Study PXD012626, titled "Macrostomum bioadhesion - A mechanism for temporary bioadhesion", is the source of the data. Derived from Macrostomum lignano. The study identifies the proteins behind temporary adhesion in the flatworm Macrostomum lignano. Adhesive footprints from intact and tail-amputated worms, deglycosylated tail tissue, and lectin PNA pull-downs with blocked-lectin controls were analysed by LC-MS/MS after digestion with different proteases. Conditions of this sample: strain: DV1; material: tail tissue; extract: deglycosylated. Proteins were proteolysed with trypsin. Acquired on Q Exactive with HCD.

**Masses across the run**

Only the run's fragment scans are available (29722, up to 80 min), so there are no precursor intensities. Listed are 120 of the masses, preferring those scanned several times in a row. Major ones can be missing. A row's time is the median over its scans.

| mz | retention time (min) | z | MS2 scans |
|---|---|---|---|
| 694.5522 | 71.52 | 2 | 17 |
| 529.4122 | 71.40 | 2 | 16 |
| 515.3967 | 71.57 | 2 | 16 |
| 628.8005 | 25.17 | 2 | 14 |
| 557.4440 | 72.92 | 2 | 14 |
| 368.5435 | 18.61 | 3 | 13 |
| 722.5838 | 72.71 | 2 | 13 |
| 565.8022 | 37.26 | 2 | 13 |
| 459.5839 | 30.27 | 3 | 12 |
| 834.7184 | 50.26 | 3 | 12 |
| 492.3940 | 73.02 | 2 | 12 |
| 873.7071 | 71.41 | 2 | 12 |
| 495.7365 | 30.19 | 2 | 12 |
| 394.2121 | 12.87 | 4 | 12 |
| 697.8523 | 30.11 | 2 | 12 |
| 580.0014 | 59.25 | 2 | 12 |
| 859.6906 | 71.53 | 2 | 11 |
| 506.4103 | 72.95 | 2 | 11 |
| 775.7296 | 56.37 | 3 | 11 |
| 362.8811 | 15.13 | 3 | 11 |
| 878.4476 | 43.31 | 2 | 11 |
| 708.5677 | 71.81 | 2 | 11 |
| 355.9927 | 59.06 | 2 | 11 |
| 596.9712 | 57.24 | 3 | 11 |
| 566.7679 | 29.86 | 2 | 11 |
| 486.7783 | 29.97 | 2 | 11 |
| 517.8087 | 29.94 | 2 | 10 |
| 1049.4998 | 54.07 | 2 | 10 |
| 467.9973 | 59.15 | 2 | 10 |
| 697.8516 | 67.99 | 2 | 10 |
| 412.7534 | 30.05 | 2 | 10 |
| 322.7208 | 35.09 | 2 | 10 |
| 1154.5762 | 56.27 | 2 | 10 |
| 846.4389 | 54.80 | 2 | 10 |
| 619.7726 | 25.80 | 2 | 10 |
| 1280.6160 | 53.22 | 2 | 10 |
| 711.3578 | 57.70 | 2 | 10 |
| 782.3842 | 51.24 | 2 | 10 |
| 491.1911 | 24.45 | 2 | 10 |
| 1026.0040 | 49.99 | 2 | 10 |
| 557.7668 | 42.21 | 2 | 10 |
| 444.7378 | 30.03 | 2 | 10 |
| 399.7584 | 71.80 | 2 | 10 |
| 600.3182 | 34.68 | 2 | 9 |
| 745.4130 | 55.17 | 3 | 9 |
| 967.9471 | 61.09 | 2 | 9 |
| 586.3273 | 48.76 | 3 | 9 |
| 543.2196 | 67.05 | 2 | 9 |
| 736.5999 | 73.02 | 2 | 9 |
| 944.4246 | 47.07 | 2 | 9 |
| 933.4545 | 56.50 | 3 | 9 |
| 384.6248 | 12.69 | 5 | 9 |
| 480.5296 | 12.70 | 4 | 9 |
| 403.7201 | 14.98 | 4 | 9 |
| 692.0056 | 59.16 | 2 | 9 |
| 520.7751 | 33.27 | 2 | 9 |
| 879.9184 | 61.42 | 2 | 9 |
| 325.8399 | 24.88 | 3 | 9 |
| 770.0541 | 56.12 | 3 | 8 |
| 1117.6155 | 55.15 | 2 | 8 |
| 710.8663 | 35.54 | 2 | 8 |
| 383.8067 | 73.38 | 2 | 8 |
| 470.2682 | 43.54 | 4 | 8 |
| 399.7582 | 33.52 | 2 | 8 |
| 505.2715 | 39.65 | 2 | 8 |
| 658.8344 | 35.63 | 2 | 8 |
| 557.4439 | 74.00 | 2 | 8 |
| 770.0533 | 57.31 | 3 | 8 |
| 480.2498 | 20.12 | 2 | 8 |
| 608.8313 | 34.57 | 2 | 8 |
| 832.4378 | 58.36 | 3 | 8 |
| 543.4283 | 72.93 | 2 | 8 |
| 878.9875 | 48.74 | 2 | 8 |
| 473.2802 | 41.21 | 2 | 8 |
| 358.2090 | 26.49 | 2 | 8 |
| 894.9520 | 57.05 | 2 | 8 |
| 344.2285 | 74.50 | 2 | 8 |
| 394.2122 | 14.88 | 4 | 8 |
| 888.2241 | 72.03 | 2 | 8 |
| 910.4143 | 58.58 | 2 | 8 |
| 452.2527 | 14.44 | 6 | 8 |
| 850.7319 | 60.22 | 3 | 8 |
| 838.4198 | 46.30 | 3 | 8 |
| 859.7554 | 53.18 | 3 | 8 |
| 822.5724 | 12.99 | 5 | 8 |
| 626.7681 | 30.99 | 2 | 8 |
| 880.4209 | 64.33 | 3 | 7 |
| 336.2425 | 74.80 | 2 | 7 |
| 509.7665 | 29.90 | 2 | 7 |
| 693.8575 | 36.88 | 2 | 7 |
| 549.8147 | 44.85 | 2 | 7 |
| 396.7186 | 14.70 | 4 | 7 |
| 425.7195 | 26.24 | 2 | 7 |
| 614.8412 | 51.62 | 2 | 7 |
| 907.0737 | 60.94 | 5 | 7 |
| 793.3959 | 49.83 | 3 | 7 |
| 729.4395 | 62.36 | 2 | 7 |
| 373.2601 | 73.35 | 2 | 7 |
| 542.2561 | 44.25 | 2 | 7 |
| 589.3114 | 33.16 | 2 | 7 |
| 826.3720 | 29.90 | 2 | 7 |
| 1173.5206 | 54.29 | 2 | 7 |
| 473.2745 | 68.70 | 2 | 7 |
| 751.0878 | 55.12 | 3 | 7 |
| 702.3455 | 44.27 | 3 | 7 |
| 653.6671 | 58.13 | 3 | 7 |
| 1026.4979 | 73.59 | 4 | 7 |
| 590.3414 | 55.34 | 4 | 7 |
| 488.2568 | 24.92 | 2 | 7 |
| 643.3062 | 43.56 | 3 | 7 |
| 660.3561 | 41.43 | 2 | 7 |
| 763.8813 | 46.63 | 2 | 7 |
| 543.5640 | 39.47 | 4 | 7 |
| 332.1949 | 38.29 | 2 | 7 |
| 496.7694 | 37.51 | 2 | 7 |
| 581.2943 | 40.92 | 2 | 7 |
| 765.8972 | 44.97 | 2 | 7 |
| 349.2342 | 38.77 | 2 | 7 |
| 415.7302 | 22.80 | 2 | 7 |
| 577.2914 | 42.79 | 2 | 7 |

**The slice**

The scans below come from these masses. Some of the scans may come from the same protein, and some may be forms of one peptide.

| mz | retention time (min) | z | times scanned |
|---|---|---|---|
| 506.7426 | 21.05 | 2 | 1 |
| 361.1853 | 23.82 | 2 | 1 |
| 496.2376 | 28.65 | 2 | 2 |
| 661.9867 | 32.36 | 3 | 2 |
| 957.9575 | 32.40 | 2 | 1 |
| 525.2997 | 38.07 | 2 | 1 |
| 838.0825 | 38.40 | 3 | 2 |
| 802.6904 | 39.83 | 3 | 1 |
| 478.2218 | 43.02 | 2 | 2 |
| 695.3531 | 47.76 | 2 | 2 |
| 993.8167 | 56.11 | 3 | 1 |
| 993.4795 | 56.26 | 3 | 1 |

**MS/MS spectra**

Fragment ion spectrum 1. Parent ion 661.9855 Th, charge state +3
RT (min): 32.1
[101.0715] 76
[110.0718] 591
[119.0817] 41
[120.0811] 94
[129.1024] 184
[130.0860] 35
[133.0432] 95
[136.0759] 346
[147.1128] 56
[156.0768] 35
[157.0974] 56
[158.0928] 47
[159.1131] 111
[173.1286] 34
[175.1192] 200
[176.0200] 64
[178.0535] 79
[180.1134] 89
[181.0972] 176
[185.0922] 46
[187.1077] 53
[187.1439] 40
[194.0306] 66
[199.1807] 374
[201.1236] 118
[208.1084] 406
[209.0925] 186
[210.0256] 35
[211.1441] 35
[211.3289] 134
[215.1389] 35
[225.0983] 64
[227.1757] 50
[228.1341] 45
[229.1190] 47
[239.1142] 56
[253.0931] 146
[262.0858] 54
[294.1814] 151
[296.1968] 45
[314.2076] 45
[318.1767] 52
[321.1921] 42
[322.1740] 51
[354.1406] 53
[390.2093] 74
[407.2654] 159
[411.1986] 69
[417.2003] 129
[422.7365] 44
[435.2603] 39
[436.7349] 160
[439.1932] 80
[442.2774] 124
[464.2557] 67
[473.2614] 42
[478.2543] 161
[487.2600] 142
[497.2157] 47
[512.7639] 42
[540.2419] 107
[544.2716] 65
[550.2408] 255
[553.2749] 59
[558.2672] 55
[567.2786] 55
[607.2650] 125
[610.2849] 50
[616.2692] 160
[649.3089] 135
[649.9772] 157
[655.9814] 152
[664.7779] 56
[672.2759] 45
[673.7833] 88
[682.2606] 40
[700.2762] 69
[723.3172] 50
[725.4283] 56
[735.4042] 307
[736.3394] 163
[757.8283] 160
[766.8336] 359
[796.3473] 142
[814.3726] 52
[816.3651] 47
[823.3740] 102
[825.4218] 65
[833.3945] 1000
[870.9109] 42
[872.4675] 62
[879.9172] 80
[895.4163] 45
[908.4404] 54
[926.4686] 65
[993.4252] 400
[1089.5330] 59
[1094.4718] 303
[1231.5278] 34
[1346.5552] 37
Match: QPLISVN[+0.9840]HTC[+57.0215]PSVC[+57.0215]TNR, 0.99
Marked peaks:
101.07	a1
110.07	immonium H
133.04	immonium C(cam)
157.10	PS-28 internal
158.09	y1-17
159.11	SV-28 internal
173.13	IS-28 internal
175.12	y1
185.09	PS internal
187.11	SV internal
199.18	LI-28 internal
201.12	IS internal
208.11	b2-18
209.09	b2-17
211.14	PL internal
225.10	N[+0.9840]H-28 internal
227.18	LI internal
239.11	HT internal
253.09	N[+0.9840]H internal
262.09	TC[+57.0215] internal
296.20	LIS-18 internal
314.21	LIS internal
321.19	b3-18
322.17	b3-17
354.14	N[+0.9840]HT internal
390.21	y3
417.20	y7^2
435.26	b4-17
436.73	b8-18^2
439.19	SVN[+0.9840]H internal
487.26	b9-18^2
497.22	y8^2
550.24	y4
567.28	b10-18^2
607.27	y10-18^2
616.27	y10^2
649.31	y5
655.98	precursor-18^3
664.78	y11-18^2
673.78	y11^2
723.32	y12^2
735.40	b7-18
736.34	y6
757.83	y13-18^2
766.83	y13^2
814.37	y14-18^2
816.37	y7-17
823.37	y14^2
833.39	y7
870.91	y15-18^2
872.47	b8-18
879.92	y15^2
993.43	y8
1094.47	y9
1231.53	y10
1346.56	y11

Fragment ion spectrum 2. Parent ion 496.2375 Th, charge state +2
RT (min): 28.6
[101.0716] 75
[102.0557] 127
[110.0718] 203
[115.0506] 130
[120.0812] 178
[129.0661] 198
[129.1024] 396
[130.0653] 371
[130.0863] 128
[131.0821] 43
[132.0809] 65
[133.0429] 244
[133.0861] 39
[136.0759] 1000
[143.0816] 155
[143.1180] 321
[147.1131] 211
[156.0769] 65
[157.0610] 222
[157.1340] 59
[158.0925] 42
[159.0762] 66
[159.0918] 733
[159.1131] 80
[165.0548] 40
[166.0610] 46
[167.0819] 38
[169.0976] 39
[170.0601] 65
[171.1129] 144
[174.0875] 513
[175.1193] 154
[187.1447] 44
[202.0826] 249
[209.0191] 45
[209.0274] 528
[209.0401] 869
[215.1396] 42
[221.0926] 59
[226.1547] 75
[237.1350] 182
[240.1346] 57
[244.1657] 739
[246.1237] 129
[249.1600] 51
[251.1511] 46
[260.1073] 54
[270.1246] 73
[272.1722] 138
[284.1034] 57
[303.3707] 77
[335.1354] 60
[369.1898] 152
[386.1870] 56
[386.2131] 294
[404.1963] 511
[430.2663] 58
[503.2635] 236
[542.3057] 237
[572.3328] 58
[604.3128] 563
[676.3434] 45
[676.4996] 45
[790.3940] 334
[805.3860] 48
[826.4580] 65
Match: NSWTVC[+57.0215]PK, 0.99
Marked peaks:
129.10	y1-18
130.09	y1-17
133.04	immonium C(cam)
147.11	y1
159.09	immonium W
174.09	a2
202.08	b2
226.15	y2-18
244.17	y2
386.19	y3-18
404.20	y3
503.26	y4
604.31	y5
790.39	y6

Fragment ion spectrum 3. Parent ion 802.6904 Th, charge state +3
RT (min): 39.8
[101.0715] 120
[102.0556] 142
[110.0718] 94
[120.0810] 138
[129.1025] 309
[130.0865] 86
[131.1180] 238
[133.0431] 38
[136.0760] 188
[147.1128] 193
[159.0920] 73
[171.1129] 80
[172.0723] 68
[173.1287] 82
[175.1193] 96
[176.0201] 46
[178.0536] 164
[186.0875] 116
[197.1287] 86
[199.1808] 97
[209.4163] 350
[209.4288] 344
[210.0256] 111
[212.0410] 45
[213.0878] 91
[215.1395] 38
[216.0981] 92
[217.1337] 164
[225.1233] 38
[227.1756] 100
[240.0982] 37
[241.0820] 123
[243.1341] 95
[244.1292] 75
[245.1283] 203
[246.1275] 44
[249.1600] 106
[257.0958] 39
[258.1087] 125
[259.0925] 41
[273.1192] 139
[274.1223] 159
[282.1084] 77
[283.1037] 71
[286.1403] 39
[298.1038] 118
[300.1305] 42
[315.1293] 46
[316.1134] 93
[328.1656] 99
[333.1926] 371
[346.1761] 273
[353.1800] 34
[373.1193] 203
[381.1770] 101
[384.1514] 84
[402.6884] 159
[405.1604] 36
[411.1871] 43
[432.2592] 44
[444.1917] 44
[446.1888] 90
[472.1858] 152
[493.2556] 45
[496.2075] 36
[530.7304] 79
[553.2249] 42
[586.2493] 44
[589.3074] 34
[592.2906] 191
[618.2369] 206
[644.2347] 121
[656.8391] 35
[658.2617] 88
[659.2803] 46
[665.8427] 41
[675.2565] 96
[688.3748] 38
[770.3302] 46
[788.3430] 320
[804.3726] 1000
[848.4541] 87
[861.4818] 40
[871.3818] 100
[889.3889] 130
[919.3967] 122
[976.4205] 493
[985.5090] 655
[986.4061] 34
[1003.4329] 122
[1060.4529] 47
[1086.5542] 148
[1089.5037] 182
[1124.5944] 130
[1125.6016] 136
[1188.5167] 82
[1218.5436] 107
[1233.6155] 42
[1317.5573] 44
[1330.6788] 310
Match: KDSDGDGLTNGQELGDPDC[+57.0215]VWK, 0.85; else KDSDGDGITNGQELGDPDC[+57.0215]VWK, 0.15
Marked peaks for the leading candidate:
101.07	immonium Q
102.06	immonium E
129.10	y1-18
130.09	y1-17
133.04	immonium C(cam)
147.11	y1
159.09	immonium W
244.13	b2
273.12	TNG internal
286.14	DGL internal
300.13	NGQ internal
315.13	GQE internal
333.19	y2
373.12	PDC[+57.0215] internal
402.69	y6^2
432.26	y3
446.19	b4
472.19	PDC[+57.0215]V internal
530.73	b11^2
586.25	b12-17^2
592.29	y4
618.24	b6
658.26	PDC[+57.0215]VW internal
659.28	b13^2
675.26	b7
770.33	b8-18
788.34	b8
804.37	y6
871.38	b9-18
889.39	b9
919.40	y7
976.42	y8
986.41	b10-17
1003.43	b10
1060.45	b11
1089.50	y9
1188.52	b12
1218.54	y10
1317.56	b13

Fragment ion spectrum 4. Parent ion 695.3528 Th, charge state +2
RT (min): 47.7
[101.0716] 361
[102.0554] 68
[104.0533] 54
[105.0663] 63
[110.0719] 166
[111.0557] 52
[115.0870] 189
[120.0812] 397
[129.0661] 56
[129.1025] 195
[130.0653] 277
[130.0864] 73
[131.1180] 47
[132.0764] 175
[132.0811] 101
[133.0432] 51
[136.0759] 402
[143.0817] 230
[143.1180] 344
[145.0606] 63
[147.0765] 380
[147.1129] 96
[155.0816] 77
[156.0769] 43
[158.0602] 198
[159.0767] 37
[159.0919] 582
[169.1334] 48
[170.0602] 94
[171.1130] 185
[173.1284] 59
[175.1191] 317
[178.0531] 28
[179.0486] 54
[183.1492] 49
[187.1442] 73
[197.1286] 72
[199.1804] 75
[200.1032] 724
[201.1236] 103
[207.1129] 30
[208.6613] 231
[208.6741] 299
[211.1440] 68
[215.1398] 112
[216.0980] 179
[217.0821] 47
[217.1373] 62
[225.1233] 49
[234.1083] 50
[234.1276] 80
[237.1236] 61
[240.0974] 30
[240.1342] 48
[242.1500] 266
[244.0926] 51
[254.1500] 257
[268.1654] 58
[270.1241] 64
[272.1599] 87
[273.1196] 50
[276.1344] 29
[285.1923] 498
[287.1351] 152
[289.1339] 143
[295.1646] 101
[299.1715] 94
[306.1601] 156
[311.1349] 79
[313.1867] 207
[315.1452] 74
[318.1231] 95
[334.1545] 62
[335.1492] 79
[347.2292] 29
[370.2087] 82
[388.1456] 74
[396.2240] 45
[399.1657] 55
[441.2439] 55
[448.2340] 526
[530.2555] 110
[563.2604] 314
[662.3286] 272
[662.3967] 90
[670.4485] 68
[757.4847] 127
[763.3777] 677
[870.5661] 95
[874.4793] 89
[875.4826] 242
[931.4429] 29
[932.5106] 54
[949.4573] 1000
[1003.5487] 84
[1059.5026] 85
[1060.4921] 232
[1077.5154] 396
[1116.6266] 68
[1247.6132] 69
Match: AAGLQWTVDLC[+57.0215]R, 0.99
Marked peaks:
101.07	immonium Q
115.09	a2
133.04	immonium C(cam)
143.08	b2
159.09	immonium W
175.12	y1
200.10	b3
242.15	AGL internal
285.19	a4
299.17	GLQ internal
313.19	b4
318.12	y2-17
335.15	y2
370.21	AGLQ internal
441.24	b5
448.23	y3
530.26	y8-18^2
563.26	y4
662.33	y5
763.38	y6
931.44	y7-18
949.46	y7
1059.50	y8-18
1060.49	y8-17
1077.52	y8
1247.61	y10

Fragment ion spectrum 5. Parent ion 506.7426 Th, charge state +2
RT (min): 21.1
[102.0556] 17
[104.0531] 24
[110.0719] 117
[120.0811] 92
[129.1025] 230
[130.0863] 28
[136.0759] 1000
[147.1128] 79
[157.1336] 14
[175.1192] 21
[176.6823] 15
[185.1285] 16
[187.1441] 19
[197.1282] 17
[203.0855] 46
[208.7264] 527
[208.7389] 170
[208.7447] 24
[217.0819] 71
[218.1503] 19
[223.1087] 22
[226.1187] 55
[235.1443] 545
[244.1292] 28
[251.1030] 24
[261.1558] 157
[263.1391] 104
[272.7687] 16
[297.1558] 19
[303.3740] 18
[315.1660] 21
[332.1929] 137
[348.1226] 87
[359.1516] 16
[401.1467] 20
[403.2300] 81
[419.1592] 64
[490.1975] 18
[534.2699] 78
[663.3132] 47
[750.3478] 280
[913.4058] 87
Match: VYSEMAANK, 0.99
Marked peaks:
102.06	immonium E
104.05	immonium M
129.10	y1-18
130.09	y1-17
136.08	immonium Y
147.11	y1
203.09	MA internal
217.08	SE internal
223.11	YS-28 internal
235.14	a2
244.13	y2-17
251.10	YS internal
261.16	y2
263.14	b2
315.17	y3-17
332.19	y3
348.12	SEM internal
403.23	y4
419.16	SEMA internal
534.27	y5
663.31	y6
750.35	y7
913.41	y8

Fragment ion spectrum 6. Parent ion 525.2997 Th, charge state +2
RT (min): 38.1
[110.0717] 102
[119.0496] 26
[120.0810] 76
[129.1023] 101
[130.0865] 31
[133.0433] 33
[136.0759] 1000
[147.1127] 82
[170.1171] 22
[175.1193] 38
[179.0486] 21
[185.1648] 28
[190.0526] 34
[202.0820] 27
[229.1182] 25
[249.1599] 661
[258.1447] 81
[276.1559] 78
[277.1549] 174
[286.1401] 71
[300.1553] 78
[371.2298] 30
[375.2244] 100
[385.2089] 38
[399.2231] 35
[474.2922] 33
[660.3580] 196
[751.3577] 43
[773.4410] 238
Match: YLIGEVVEK, 0.95
Marked peaks:
129.10	y1-18
130.09	y1-17
136.08	immonium Y
147.11	y1
229.12	EV internal
249.16	a2
258.14	y2-18
276.16	y2
277.15	b2
286.14	GEV internal
300.16	IGE internal
375.22	y3
385.21	GEVV internal
399.22	IGEV internal
474.29	y4
660.36	y6
773.44	y7

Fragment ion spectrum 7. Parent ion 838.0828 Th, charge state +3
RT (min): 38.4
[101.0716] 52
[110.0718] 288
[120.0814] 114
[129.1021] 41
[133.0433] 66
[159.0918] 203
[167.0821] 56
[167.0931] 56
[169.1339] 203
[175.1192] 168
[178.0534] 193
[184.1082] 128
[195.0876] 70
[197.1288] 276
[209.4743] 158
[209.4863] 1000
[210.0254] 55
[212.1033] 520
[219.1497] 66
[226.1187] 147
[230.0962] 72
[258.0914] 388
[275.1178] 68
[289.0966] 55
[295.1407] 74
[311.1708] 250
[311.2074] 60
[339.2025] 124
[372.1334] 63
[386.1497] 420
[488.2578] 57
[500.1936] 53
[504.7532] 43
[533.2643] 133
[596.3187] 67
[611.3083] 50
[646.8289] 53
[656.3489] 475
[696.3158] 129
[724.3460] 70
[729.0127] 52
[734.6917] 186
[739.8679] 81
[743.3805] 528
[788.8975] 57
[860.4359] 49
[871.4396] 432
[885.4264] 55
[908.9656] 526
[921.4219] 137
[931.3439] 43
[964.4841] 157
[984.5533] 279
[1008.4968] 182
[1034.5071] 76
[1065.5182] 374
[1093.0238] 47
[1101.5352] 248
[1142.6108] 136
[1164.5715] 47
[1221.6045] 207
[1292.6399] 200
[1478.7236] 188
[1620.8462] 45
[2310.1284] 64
Match: VPNPC[+57.0215]QPGAIWAGVGHQSPAGANAR, 0.99
Marked peaks:
101.07	immonium Q
110.07	immonium H
133.04	immonium C(cam)
159.09	immonium W
167.09	GH-28 internal
169.13	a2
175.12	y1
184.11	PN-28 internal
195.09	GH internal
197.13	b2
212.10	PN internal
226.12	QP internal
230.10	PC[+57.0215]-28 internal
258.09	PC[+57.0215] internal
289.10	C[+57.0215]Q internal
311.17	b3
339.20	PGAI internal
372.13	NPC[+57.0215] internal
386.15	PC[+57.0215]Q internal
488.26	y5
500.19	NPC[+57.0215]Q internal
504.75	y10^2
533.26	y11^2
596.32	PGAIWA internal
611.31	y13^2
646.83	y14^2
656.35	y7
696.32	b6
734.69	y22^3
739.87	y15^2
743.38	y8
860.44	y18^2
871.44	y9
885.43	b17^2
908.97	y19^2
921.42	b9
964.48	y20-17^2
1008.50	y10
1034.51	b10
1065.52	y11
1093.02	y22-17^2
1101.54	y22^2
1221.60	y13
1292.64	y14
1478.72	y15

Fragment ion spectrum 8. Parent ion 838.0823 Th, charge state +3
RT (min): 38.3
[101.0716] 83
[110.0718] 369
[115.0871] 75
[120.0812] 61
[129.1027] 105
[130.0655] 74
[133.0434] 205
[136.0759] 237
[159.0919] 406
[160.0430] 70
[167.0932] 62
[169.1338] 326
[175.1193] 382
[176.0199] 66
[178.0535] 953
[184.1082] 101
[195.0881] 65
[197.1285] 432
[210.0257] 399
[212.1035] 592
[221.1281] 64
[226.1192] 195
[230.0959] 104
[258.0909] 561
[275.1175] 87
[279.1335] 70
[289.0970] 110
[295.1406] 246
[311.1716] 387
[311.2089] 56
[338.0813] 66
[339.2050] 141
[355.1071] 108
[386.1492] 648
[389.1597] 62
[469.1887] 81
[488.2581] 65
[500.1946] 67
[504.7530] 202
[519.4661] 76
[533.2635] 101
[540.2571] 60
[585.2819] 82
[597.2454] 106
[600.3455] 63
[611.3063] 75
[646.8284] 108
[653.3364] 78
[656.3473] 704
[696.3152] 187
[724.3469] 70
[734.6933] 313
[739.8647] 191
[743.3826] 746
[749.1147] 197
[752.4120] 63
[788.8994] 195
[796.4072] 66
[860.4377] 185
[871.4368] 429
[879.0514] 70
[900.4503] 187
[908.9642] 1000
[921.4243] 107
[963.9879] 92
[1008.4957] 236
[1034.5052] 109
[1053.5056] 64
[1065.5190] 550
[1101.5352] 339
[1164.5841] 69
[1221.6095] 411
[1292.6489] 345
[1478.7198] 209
Same precursor as scan 7 and at about the same time. Shared peaks include that scan's y14, y14^2, y15, y15^2, y18^2, y19^2, y22^2 and y22^3.
Match: VPNPC[+57.0215]QPGAIWAGVGHQSPAGANAR, 0.99
Marked peaks:
101.07	immonium Q
110.07	immonium H
133.04	immonium C(cam)
159.09	immonium W
167.09	GH-28 internal
169.13	a2
175.12	y1
184.11	PN-28 internal
195.09	GH internal
197.13	b2
212.10	PN internal
226.12	QP internal
230.10	PC[+57.0215]-28 internal
258.09	PC[+57.0215] internal
289.10	C[+57.0215]Q internal
311.17	b3
339.21	PGAI internal
386.15	PC[+57.0215]Q internal
469.19	PNPC[+57.0215] internal
488.26	y5
500.19	NPC[+57.0215]Q internal
504.75	y10^2
533.26	y11^2
597.25	PNPC[+57.0215]Q internal
611.31	y13^2
646.83	y14^2
656.35	y7
696.32	b6
734.69	y22^3
739.86	y15^2
743.38	y8
796.41	y16^2
860.44	y18^2
871.44	y9
900.45	y19-17^2
908.96	y19^2
921.42	b9
963.99	y20-18^2
1008.50	y10
1034.51	b10
1065.52	y11
1101.54	y22^2
1164.58	y12
1221.61	y13
1292.65	y14
1478.72	y15

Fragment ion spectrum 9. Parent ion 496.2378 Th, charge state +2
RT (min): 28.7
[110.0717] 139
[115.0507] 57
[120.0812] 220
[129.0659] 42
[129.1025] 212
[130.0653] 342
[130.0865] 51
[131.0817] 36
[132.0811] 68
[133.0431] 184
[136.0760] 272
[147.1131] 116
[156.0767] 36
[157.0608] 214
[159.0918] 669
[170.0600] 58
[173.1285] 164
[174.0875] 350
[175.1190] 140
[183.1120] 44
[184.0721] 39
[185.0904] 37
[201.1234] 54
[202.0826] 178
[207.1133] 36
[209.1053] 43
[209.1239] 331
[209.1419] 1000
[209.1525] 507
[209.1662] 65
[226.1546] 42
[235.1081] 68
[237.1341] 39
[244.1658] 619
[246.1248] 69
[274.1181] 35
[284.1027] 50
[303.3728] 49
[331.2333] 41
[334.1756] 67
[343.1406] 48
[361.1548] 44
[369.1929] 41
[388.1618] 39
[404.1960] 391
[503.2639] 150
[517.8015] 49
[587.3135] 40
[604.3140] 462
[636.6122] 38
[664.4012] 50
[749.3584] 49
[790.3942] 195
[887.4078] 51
The same precursor as scan 2 and at about the same time. Shared peaks include that scan's b2, y1, y2, y3, y4, y5 and y6.
Match: NSWTVC[+57.0215]PK, 0.99
Marked peaks:
129.10	y1-18
130.09	y1-17
133.04	immonium C(cam)
147.11	y1
159.09	immonium W
174.09	a2
184.07	b2-18
202.08	b2
226.15	y2-18
244.17	y2
361.15	TVC[+57.0215] internal
388.16	b3
404.20	y3
503.26	y4
604.31	y5
790.39	y6

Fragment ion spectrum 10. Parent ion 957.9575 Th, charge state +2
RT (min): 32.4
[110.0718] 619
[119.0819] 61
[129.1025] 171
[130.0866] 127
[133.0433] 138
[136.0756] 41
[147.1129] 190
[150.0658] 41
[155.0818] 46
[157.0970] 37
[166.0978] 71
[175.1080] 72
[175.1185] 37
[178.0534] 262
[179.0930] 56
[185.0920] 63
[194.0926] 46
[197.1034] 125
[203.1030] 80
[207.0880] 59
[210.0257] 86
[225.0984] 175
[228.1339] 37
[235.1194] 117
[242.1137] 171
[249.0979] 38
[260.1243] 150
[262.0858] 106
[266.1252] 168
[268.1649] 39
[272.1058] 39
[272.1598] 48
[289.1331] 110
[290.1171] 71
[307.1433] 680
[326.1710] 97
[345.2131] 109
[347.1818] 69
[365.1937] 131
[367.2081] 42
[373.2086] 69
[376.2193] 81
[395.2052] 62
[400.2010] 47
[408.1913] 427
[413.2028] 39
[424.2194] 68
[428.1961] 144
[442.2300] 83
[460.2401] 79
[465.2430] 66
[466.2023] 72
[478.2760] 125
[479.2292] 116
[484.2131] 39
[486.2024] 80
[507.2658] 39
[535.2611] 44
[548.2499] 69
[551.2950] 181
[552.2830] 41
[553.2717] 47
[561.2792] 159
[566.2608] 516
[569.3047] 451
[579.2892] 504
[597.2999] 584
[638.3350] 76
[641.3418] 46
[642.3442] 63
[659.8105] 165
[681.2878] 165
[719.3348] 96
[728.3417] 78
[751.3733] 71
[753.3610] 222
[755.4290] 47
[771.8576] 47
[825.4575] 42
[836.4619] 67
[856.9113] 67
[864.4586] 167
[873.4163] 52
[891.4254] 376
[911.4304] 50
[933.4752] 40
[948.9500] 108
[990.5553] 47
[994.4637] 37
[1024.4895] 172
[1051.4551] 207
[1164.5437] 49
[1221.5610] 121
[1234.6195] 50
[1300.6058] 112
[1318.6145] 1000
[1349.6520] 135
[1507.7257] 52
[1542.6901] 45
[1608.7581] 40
Match: TTGLSHPGIC[+57.0215]PLDSATC[+57.0215]K, 0.99
Marked peaks:
110.07	immonium H
129.10	y1-18
130.09	y1-17
133.04	immonium C(cam)
147.11	y1
155.08	PG internal
175.11	a2
185.09	b2-18
197.10	SH-28 internal
203.10	b2
207.09	SH-18 internal
225.10	SH internal
235.12	HP internal
242.11	b3-18
260.12	b3
262.09	TC[+57.0215] internal
268.16	PGI internal
272.16	TGL internal
289.13	y2-18
290.12	y2-17
307.14	y2
326.17	PLD internal
345.21	a4
373.21	b4
395.21	GLSH internal
408.19	y3
413.20	PLDS internal
428.20	PGIC[+57.0215] internal
442.23	b5-18
460.24	b5
479.23	y4
486.20	C[+57.0215]PLD internal
548.25	y5-18
561.28	b11^2
566.26	y5
569.30	a6
579.29	b6-18
597.30	b6
638.34	PGIC[+57.0215]PL internal
659.81	y12^2
681.29	y6
719.33	y13-18^2
728.34	y13^2
751.37	b8
771.86	y14^2
836.46	a9
856.91	y16^2
864.46	b9
873.42	y8-18
891.43	y8
948.95	precursor-18^2
1024.49	b10
1051.46	y9
1164.54	y10
1221.56	y11
1234.62	b12
1300.61	y12-18
1318.61	y12
1349.65	b13
1507.73	b15
1608.76	b16

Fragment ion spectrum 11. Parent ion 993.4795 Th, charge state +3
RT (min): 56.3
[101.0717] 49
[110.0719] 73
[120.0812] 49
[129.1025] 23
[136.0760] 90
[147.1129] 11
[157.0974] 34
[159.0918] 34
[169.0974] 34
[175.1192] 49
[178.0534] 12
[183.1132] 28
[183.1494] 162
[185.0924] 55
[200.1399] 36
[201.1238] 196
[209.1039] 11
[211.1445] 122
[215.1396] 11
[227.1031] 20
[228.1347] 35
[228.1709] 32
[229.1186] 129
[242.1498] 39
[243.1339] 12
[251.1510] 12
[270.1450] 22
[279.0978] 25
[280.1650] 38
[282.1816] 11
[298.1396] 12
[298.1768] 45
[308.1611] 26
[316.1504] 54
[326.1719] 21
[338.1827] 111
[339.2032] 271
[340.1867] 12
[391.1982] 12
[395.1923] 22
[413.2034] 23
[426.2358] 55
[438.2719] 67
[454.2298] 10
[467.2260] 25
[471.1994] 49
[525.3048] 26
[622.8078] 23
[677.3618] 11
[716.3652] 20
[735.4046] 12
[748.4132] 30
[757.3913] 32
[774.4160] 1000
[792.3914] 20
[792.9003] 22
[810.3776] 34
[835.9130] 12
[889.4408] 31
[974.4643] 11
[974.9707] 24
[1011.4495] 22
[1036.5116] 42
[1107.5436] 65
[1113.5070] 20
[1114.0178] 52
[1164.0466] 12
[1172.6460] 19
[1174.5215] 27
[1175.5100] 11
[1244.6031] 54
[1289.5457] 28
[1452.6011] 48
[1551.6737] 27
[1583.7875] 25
Match: DLSPLQVYDYNSPEIHAFDPPIEYR, 0.99
Marked peaks:
101.07	immonium Q
110.07	immonium H
120.08	immonium F
136.08	immonium Y
157.10	SP-28 internal
175.12	y1
183.15	PL-28 internal
185.09	SP internal
200.14	QV-28 internal
201.12	a2
209.10	HA internal
211.14	PL internal
215.14	EI-28 internal
227.10	PE internal
228.13	QV internal
229.12	b2
242.15	LQ internal
243.13	EI internal
251.15	IH internal
279.10	YD internal
280.17	LSP-18 internal
298.14	b3-18
298.18	LSP internal
316.15	b3
338.18	y2
339.20	PLQ internal
340.19	PEI internal
391.20	QVY internal
395.19	b4-18
413.20	b4
426.24	SPLQ internal
438.27	PLQV internal
467.23	y3
471.20	HAFD internal
622.81	y10^2
677.36	y5
716.37	PLQVYD internal
735.40	b7-18
757.39	y6-17
774.42	y6
792.39	y13^2
792.90	y13^2 iso1
835.91	y14^2
889.44	y7
974.46	y16^2
974.97	y16^2 iso1
1036.51	y8
1107.54	y9
1113.51	y18^2
1114.02	y18^2 iso1
1244.60	y10
1583.79	y13

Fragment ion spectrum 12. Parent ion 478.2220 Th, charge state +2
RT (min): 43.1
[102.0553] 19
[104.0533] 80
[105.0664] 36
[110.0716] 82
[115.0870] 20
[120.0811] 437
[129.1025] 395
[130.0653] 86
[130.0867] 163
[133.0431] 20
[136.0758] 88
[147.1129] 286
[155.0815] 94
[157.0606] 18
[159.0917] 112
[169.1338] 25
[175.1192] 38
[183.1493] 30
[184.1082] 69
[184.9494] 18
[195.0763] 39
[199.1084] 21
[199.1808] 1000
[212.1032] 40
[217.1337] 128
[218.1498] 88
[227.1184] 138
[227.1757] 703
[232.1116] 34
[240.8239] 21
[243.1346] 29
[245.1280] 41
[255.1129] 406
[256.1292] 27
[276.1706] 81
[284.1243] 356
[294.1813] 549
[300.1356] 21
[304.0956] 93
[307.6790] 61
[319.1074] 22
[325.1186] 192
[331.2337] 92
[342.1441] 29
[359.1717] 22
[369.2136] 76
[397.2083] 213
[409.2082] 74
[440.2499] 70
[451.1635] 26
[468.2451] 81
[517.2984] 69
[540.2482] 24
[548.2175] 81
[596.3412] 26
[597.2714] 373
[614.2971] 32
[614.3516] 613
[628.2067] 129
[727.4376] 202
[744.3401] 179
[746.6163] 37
Match: NPFGMDFK, 0.99
Marked peaks:
104.05	immonium M
120.08	immonium F
129.10	y1-18
130.09	y1-17
147.11	y1
184.11	a2
195.08	b2-17
212.10	b2
276.17	y2-18
294.18	y2
304.10	GMD internal
342.14	b3-17
359.17	b3
409.21	y3
451.16	FGMD internal
540.25	y4
548.22	PFGMD internal
597.27	y5
744.34	y6

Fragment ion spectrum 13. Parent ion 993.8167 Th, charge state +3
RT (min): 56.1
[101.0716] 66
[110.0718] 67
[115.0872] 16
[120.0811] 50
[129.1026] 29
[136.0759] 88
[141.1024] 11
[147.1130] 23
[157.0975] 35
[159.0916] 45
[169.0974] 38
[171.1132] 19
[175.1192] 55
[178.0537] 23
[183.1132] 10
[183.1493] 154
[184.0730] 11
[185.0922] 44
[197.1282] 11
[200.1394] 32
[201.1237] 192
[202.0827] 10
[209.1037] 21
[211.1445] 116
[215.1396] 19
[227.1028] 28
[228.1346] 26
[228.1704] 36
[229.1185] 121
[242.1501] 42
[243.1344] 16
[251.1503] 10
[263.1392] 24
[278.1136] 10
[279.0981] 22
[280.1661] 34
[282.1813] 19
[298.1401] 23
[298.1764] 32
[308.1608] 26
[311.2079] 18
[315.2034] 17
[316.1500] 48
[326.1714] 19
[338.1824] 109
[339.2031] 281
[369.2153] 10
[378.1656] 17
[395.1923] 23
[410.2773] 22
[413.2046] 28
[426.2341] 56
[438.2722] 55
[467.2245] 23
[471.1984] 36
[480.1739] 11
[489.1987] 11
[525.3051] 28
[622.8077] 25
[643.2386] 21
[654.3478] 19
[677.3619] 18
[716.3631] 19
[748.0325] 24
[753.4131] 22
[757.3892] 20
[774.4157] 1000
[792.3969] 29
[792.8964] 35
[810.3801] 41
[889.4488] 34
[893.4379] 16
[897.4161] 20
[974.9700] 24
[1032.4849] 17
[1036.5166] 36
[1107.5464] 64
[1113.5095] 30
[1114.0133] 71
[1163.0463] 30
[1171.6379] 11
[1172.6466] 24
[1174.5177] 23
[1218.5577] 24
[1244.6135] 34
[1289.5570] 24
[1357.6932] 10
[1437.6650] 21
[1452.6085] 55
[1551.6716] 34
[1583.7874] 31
Match: DLSPLQVYDYNSPEIHAFDPPIEYR at M+1, 0.98
Marked peaks:
101.07	immonium Q
110.07	immonium H
120.08	immonium F
136.08	immonium Y
157.10	SP-28 internal
175.12	y1
183.15	PL-28 internal
184.07	NS-18 internal
185.09	SP internal
200.14	QV-28 internal
201.12	a2
202.08	NS internal
209.10	HA internal
211.14	PL internal
215.14	EI-28 internal
227.10	PE internal
228.13	QV internal
229.12	b2
242.15	LQ internal
243.13	EI internal
251.15	IH internal
263.14	VY internal
278.11	YN internal
279.10	YD internal
280.17	LSP-18 internal
298.14	b3-18
298.18	LSP internal
316.15	b3
338.18	y2
339.20	PLQ internal
378.17	VYD internal
395.19	b4-18
413.20	b4
426.23	SPLQ internal
438.27	PLQV internal
467.22	y3
471.20	HAFD internal
480.17	DYNS internal
622.81	y10^2
654.35	b6
677.36	y5
716.36	PLQVYD internal
753.41	b7
757.39	y6-17
774.42	y6
792.40	y13^2
792.90	y13^2 iso1
889.45	y7
1036.52	y8
1107.55	y9
1113.51	y18^2
1114.01	y18^2 iso1
1163.05	y19^2
1218.56	y20-17^2
1244.61	y10
1357.69	y11
1583.79	y13

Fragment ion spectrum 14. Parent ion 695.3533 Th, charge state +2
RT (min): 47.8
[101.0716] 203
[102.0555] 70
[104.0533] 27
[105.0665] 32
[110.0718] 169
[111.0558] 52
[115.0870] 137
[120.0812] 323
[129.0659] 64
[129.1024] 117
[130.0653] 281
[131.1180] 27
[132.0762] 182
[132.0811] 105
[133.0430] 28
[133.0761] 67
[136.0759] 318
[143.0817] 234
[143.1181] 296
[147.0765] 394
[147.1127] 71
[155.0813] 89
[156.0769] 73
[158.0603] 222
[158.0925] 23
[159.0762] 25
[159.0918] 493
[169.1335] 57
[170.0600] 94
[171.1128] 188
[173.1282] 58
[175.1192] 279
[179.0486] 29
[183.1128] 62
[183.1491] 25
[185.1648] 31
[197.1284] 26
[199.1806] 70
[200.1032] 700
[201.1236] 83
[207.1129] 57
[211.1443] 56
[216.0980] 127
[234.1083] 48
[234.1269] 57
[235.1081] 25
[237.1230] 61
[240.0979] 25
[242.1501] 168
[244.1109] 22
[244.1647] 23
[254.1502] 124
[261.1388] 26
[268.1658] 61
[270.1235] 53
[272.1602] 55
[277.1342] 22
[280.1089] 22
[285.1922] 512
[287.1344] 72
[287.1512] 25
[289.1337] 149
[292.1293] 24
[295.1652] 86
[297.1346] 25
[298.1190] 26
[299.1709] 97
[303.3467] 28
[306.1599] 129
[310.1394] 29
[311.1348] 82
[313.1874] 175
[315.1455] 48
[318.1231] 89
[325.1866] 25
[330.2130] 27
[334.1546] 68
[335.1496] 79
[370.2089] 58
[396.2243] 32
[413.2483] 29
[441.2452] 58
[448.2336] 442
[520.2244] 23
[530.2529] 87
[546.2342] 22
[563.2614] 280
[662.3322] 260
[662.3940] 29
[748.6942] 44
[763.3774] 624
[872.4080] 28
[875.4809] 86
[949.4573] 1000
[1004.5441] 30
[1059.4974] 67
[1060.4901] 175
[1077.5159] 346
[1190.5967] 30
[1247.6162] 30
Same precursor as scan 4 and at about the same time. Recurring here: that scan's y2, y3, y4, y5, y6, y7, y8 and y10.
Match: AAGLQWTVDLC[+57.0215]R, 0.99
Marked peaks:
101.07	immonium Q
115.09	a2
129.07	AG internal
133.04	immonium C(cam)
143.08	b2
143.12	GL-28 internal
158.09	y1-17
159.09	immonium W
171.11	GL internal
173.13	TV-28 internal
175.12	y1
183.11	TV-18 internal
200.10	b3
201.12	TV internal
242.15	LQ internal
285.19	a4
287.15	QW-28 internal
299.17	GLQ internal
313.19	b4
315.15	QW internal
318.12	y2-17
335.15	y2
370.21	AGLQ internal
413.25	a5
441.25	b5
448.23	y3
530.25	y8-18^2
546.23	y4-17
563.26	y4
662.33	y5
763.38	y6
949.46	y7
1059.50	y8-18
1060.49	y8-17
1077.52	y8
1190.60	y9
1247.62	y10

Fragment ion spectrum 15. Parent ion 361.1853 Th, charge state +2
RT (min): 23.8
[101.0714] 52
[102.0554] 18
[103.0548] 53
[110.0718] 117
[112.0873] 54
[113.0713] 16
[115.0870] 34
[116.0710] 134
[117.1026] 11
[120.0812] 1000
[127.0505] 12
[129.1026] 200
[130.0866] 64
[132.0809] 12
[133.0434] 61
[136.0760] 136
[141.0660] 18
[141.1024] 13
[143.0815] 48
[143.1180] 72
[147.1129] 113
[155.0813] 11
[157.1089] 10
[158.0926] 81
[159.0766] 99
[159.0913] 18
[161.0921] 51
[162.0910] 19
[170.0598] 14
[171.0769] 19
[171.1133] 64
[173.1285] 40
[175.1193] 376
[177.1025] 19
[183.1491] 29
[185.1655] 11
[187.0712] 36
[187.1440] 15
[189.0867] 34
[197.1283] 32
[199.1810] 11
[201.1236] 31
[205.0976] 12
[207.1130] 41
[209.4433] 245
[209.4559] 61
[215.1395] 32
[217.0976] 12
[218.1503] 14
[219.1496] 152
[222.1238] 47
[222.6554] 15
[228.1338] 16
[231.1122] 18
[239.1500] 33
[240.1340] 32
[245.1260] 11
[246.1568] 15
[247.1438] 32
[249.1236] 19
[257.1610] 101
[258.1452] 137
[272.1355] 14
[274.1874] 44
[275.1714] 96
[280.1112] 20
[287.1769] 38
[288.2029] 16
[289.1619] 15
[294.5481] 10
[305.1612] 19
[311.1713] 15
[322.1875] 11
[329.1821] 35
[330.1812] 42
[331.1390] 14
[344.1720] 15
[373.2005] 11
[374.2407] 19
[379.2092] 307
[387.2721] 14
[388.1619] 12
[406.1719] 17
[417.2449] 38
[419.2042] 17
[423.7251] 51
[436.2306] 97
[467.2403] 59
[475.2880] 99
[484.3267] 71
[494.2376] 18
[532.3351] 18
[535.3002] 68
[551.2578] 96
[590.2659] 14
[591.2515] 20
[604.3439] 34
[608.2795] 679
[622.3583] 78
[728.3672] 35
Match: IGGDGFR, 0.99
Marked peaks:
112.09	immonium R-17
120.08	immonium F
143.12	a2
157.11	y1-18
158.09	y1-17
171.11	b2
175.12	y1
177.10	GF-28 internal
205.10	GF internal
228.13	b3
305.16	y2-17
322.19	y2
379.21	y3
494.24	y4
551.26	y5
590.27	y6-18
591.25	y6-17
608.28	y6

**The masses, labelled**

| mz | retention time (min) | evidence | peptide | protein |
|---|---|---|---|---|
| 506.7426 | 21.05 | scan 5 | VYSEMAANK | DOMON domain-containing protein (A0A267FPV2) |
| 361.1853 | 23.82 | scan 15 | IGGDGFR | DOMON domain-containing protein (A0A267FPV2) |
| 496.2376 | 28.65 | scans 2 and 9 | NSWTVC[+57.0215]PK | DOMON domain-containing protein (A0A267FPV2) |
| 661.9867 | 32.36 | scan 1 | QPLISVN[+0.9840]HTC[+57.0215]PSVC[+57.0215]TNR | DOMON domain-containing protein (A0A267FPV2) |
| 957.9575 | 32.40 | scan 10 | TTGLSHPGIC[+57.0215]PLDSATC[+57.0215]K | DOMON domain-containing protein (A0A267FPV2) |
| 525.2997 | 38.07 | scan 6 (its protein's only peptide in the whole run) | YLIGEVVEK | Cytochrome b5 (A0A267FNU7) (rests on one peptide) |
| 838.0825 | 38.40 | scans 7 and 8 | VPNPC[+57.0215]QPGAIWAGVGHQSPAGANAR | DOMON domain-containing protein (A0A267FPV2) |
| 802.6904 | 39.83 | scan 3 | KDSDGDGLTNGQELGDPDC[+57.0215]VWK | DOMON domain-containing protein (A0A267FPV2) |
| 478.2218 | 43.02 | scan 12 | NPFGMDFK | DOMON domain-containing protein (A0A267FPV2) |
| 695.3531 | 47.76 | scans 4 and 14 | AAGLQWTVDLC[+57.0215]R | DOMON domain-containing protein (A0A267FPV2) |
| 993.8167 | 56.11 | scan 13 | DLSPLQVYDYNSPEIHAFDPPIEYR at M+1 | DOMON domain-containing protein (A0A267FPV2) |
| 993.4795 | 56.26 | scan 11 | DLSPLQVYDYNSPEIHAFDPPIEYR | DOMON domain-containing protein (A0A267FPV2) |

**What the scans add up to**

- Scans 1, 2, 3, 4, 5, 7, 8, 9, 10, 11, 12, 13, 14 and 15: 10 peptides of DOMON domain-containing protein (BOX15_Mlig017064g4, A0A267FPV2). These scans cover residues 35-101, 109-134, 248-254, 306-322, 357-381 and 471-479 of its 641 residues.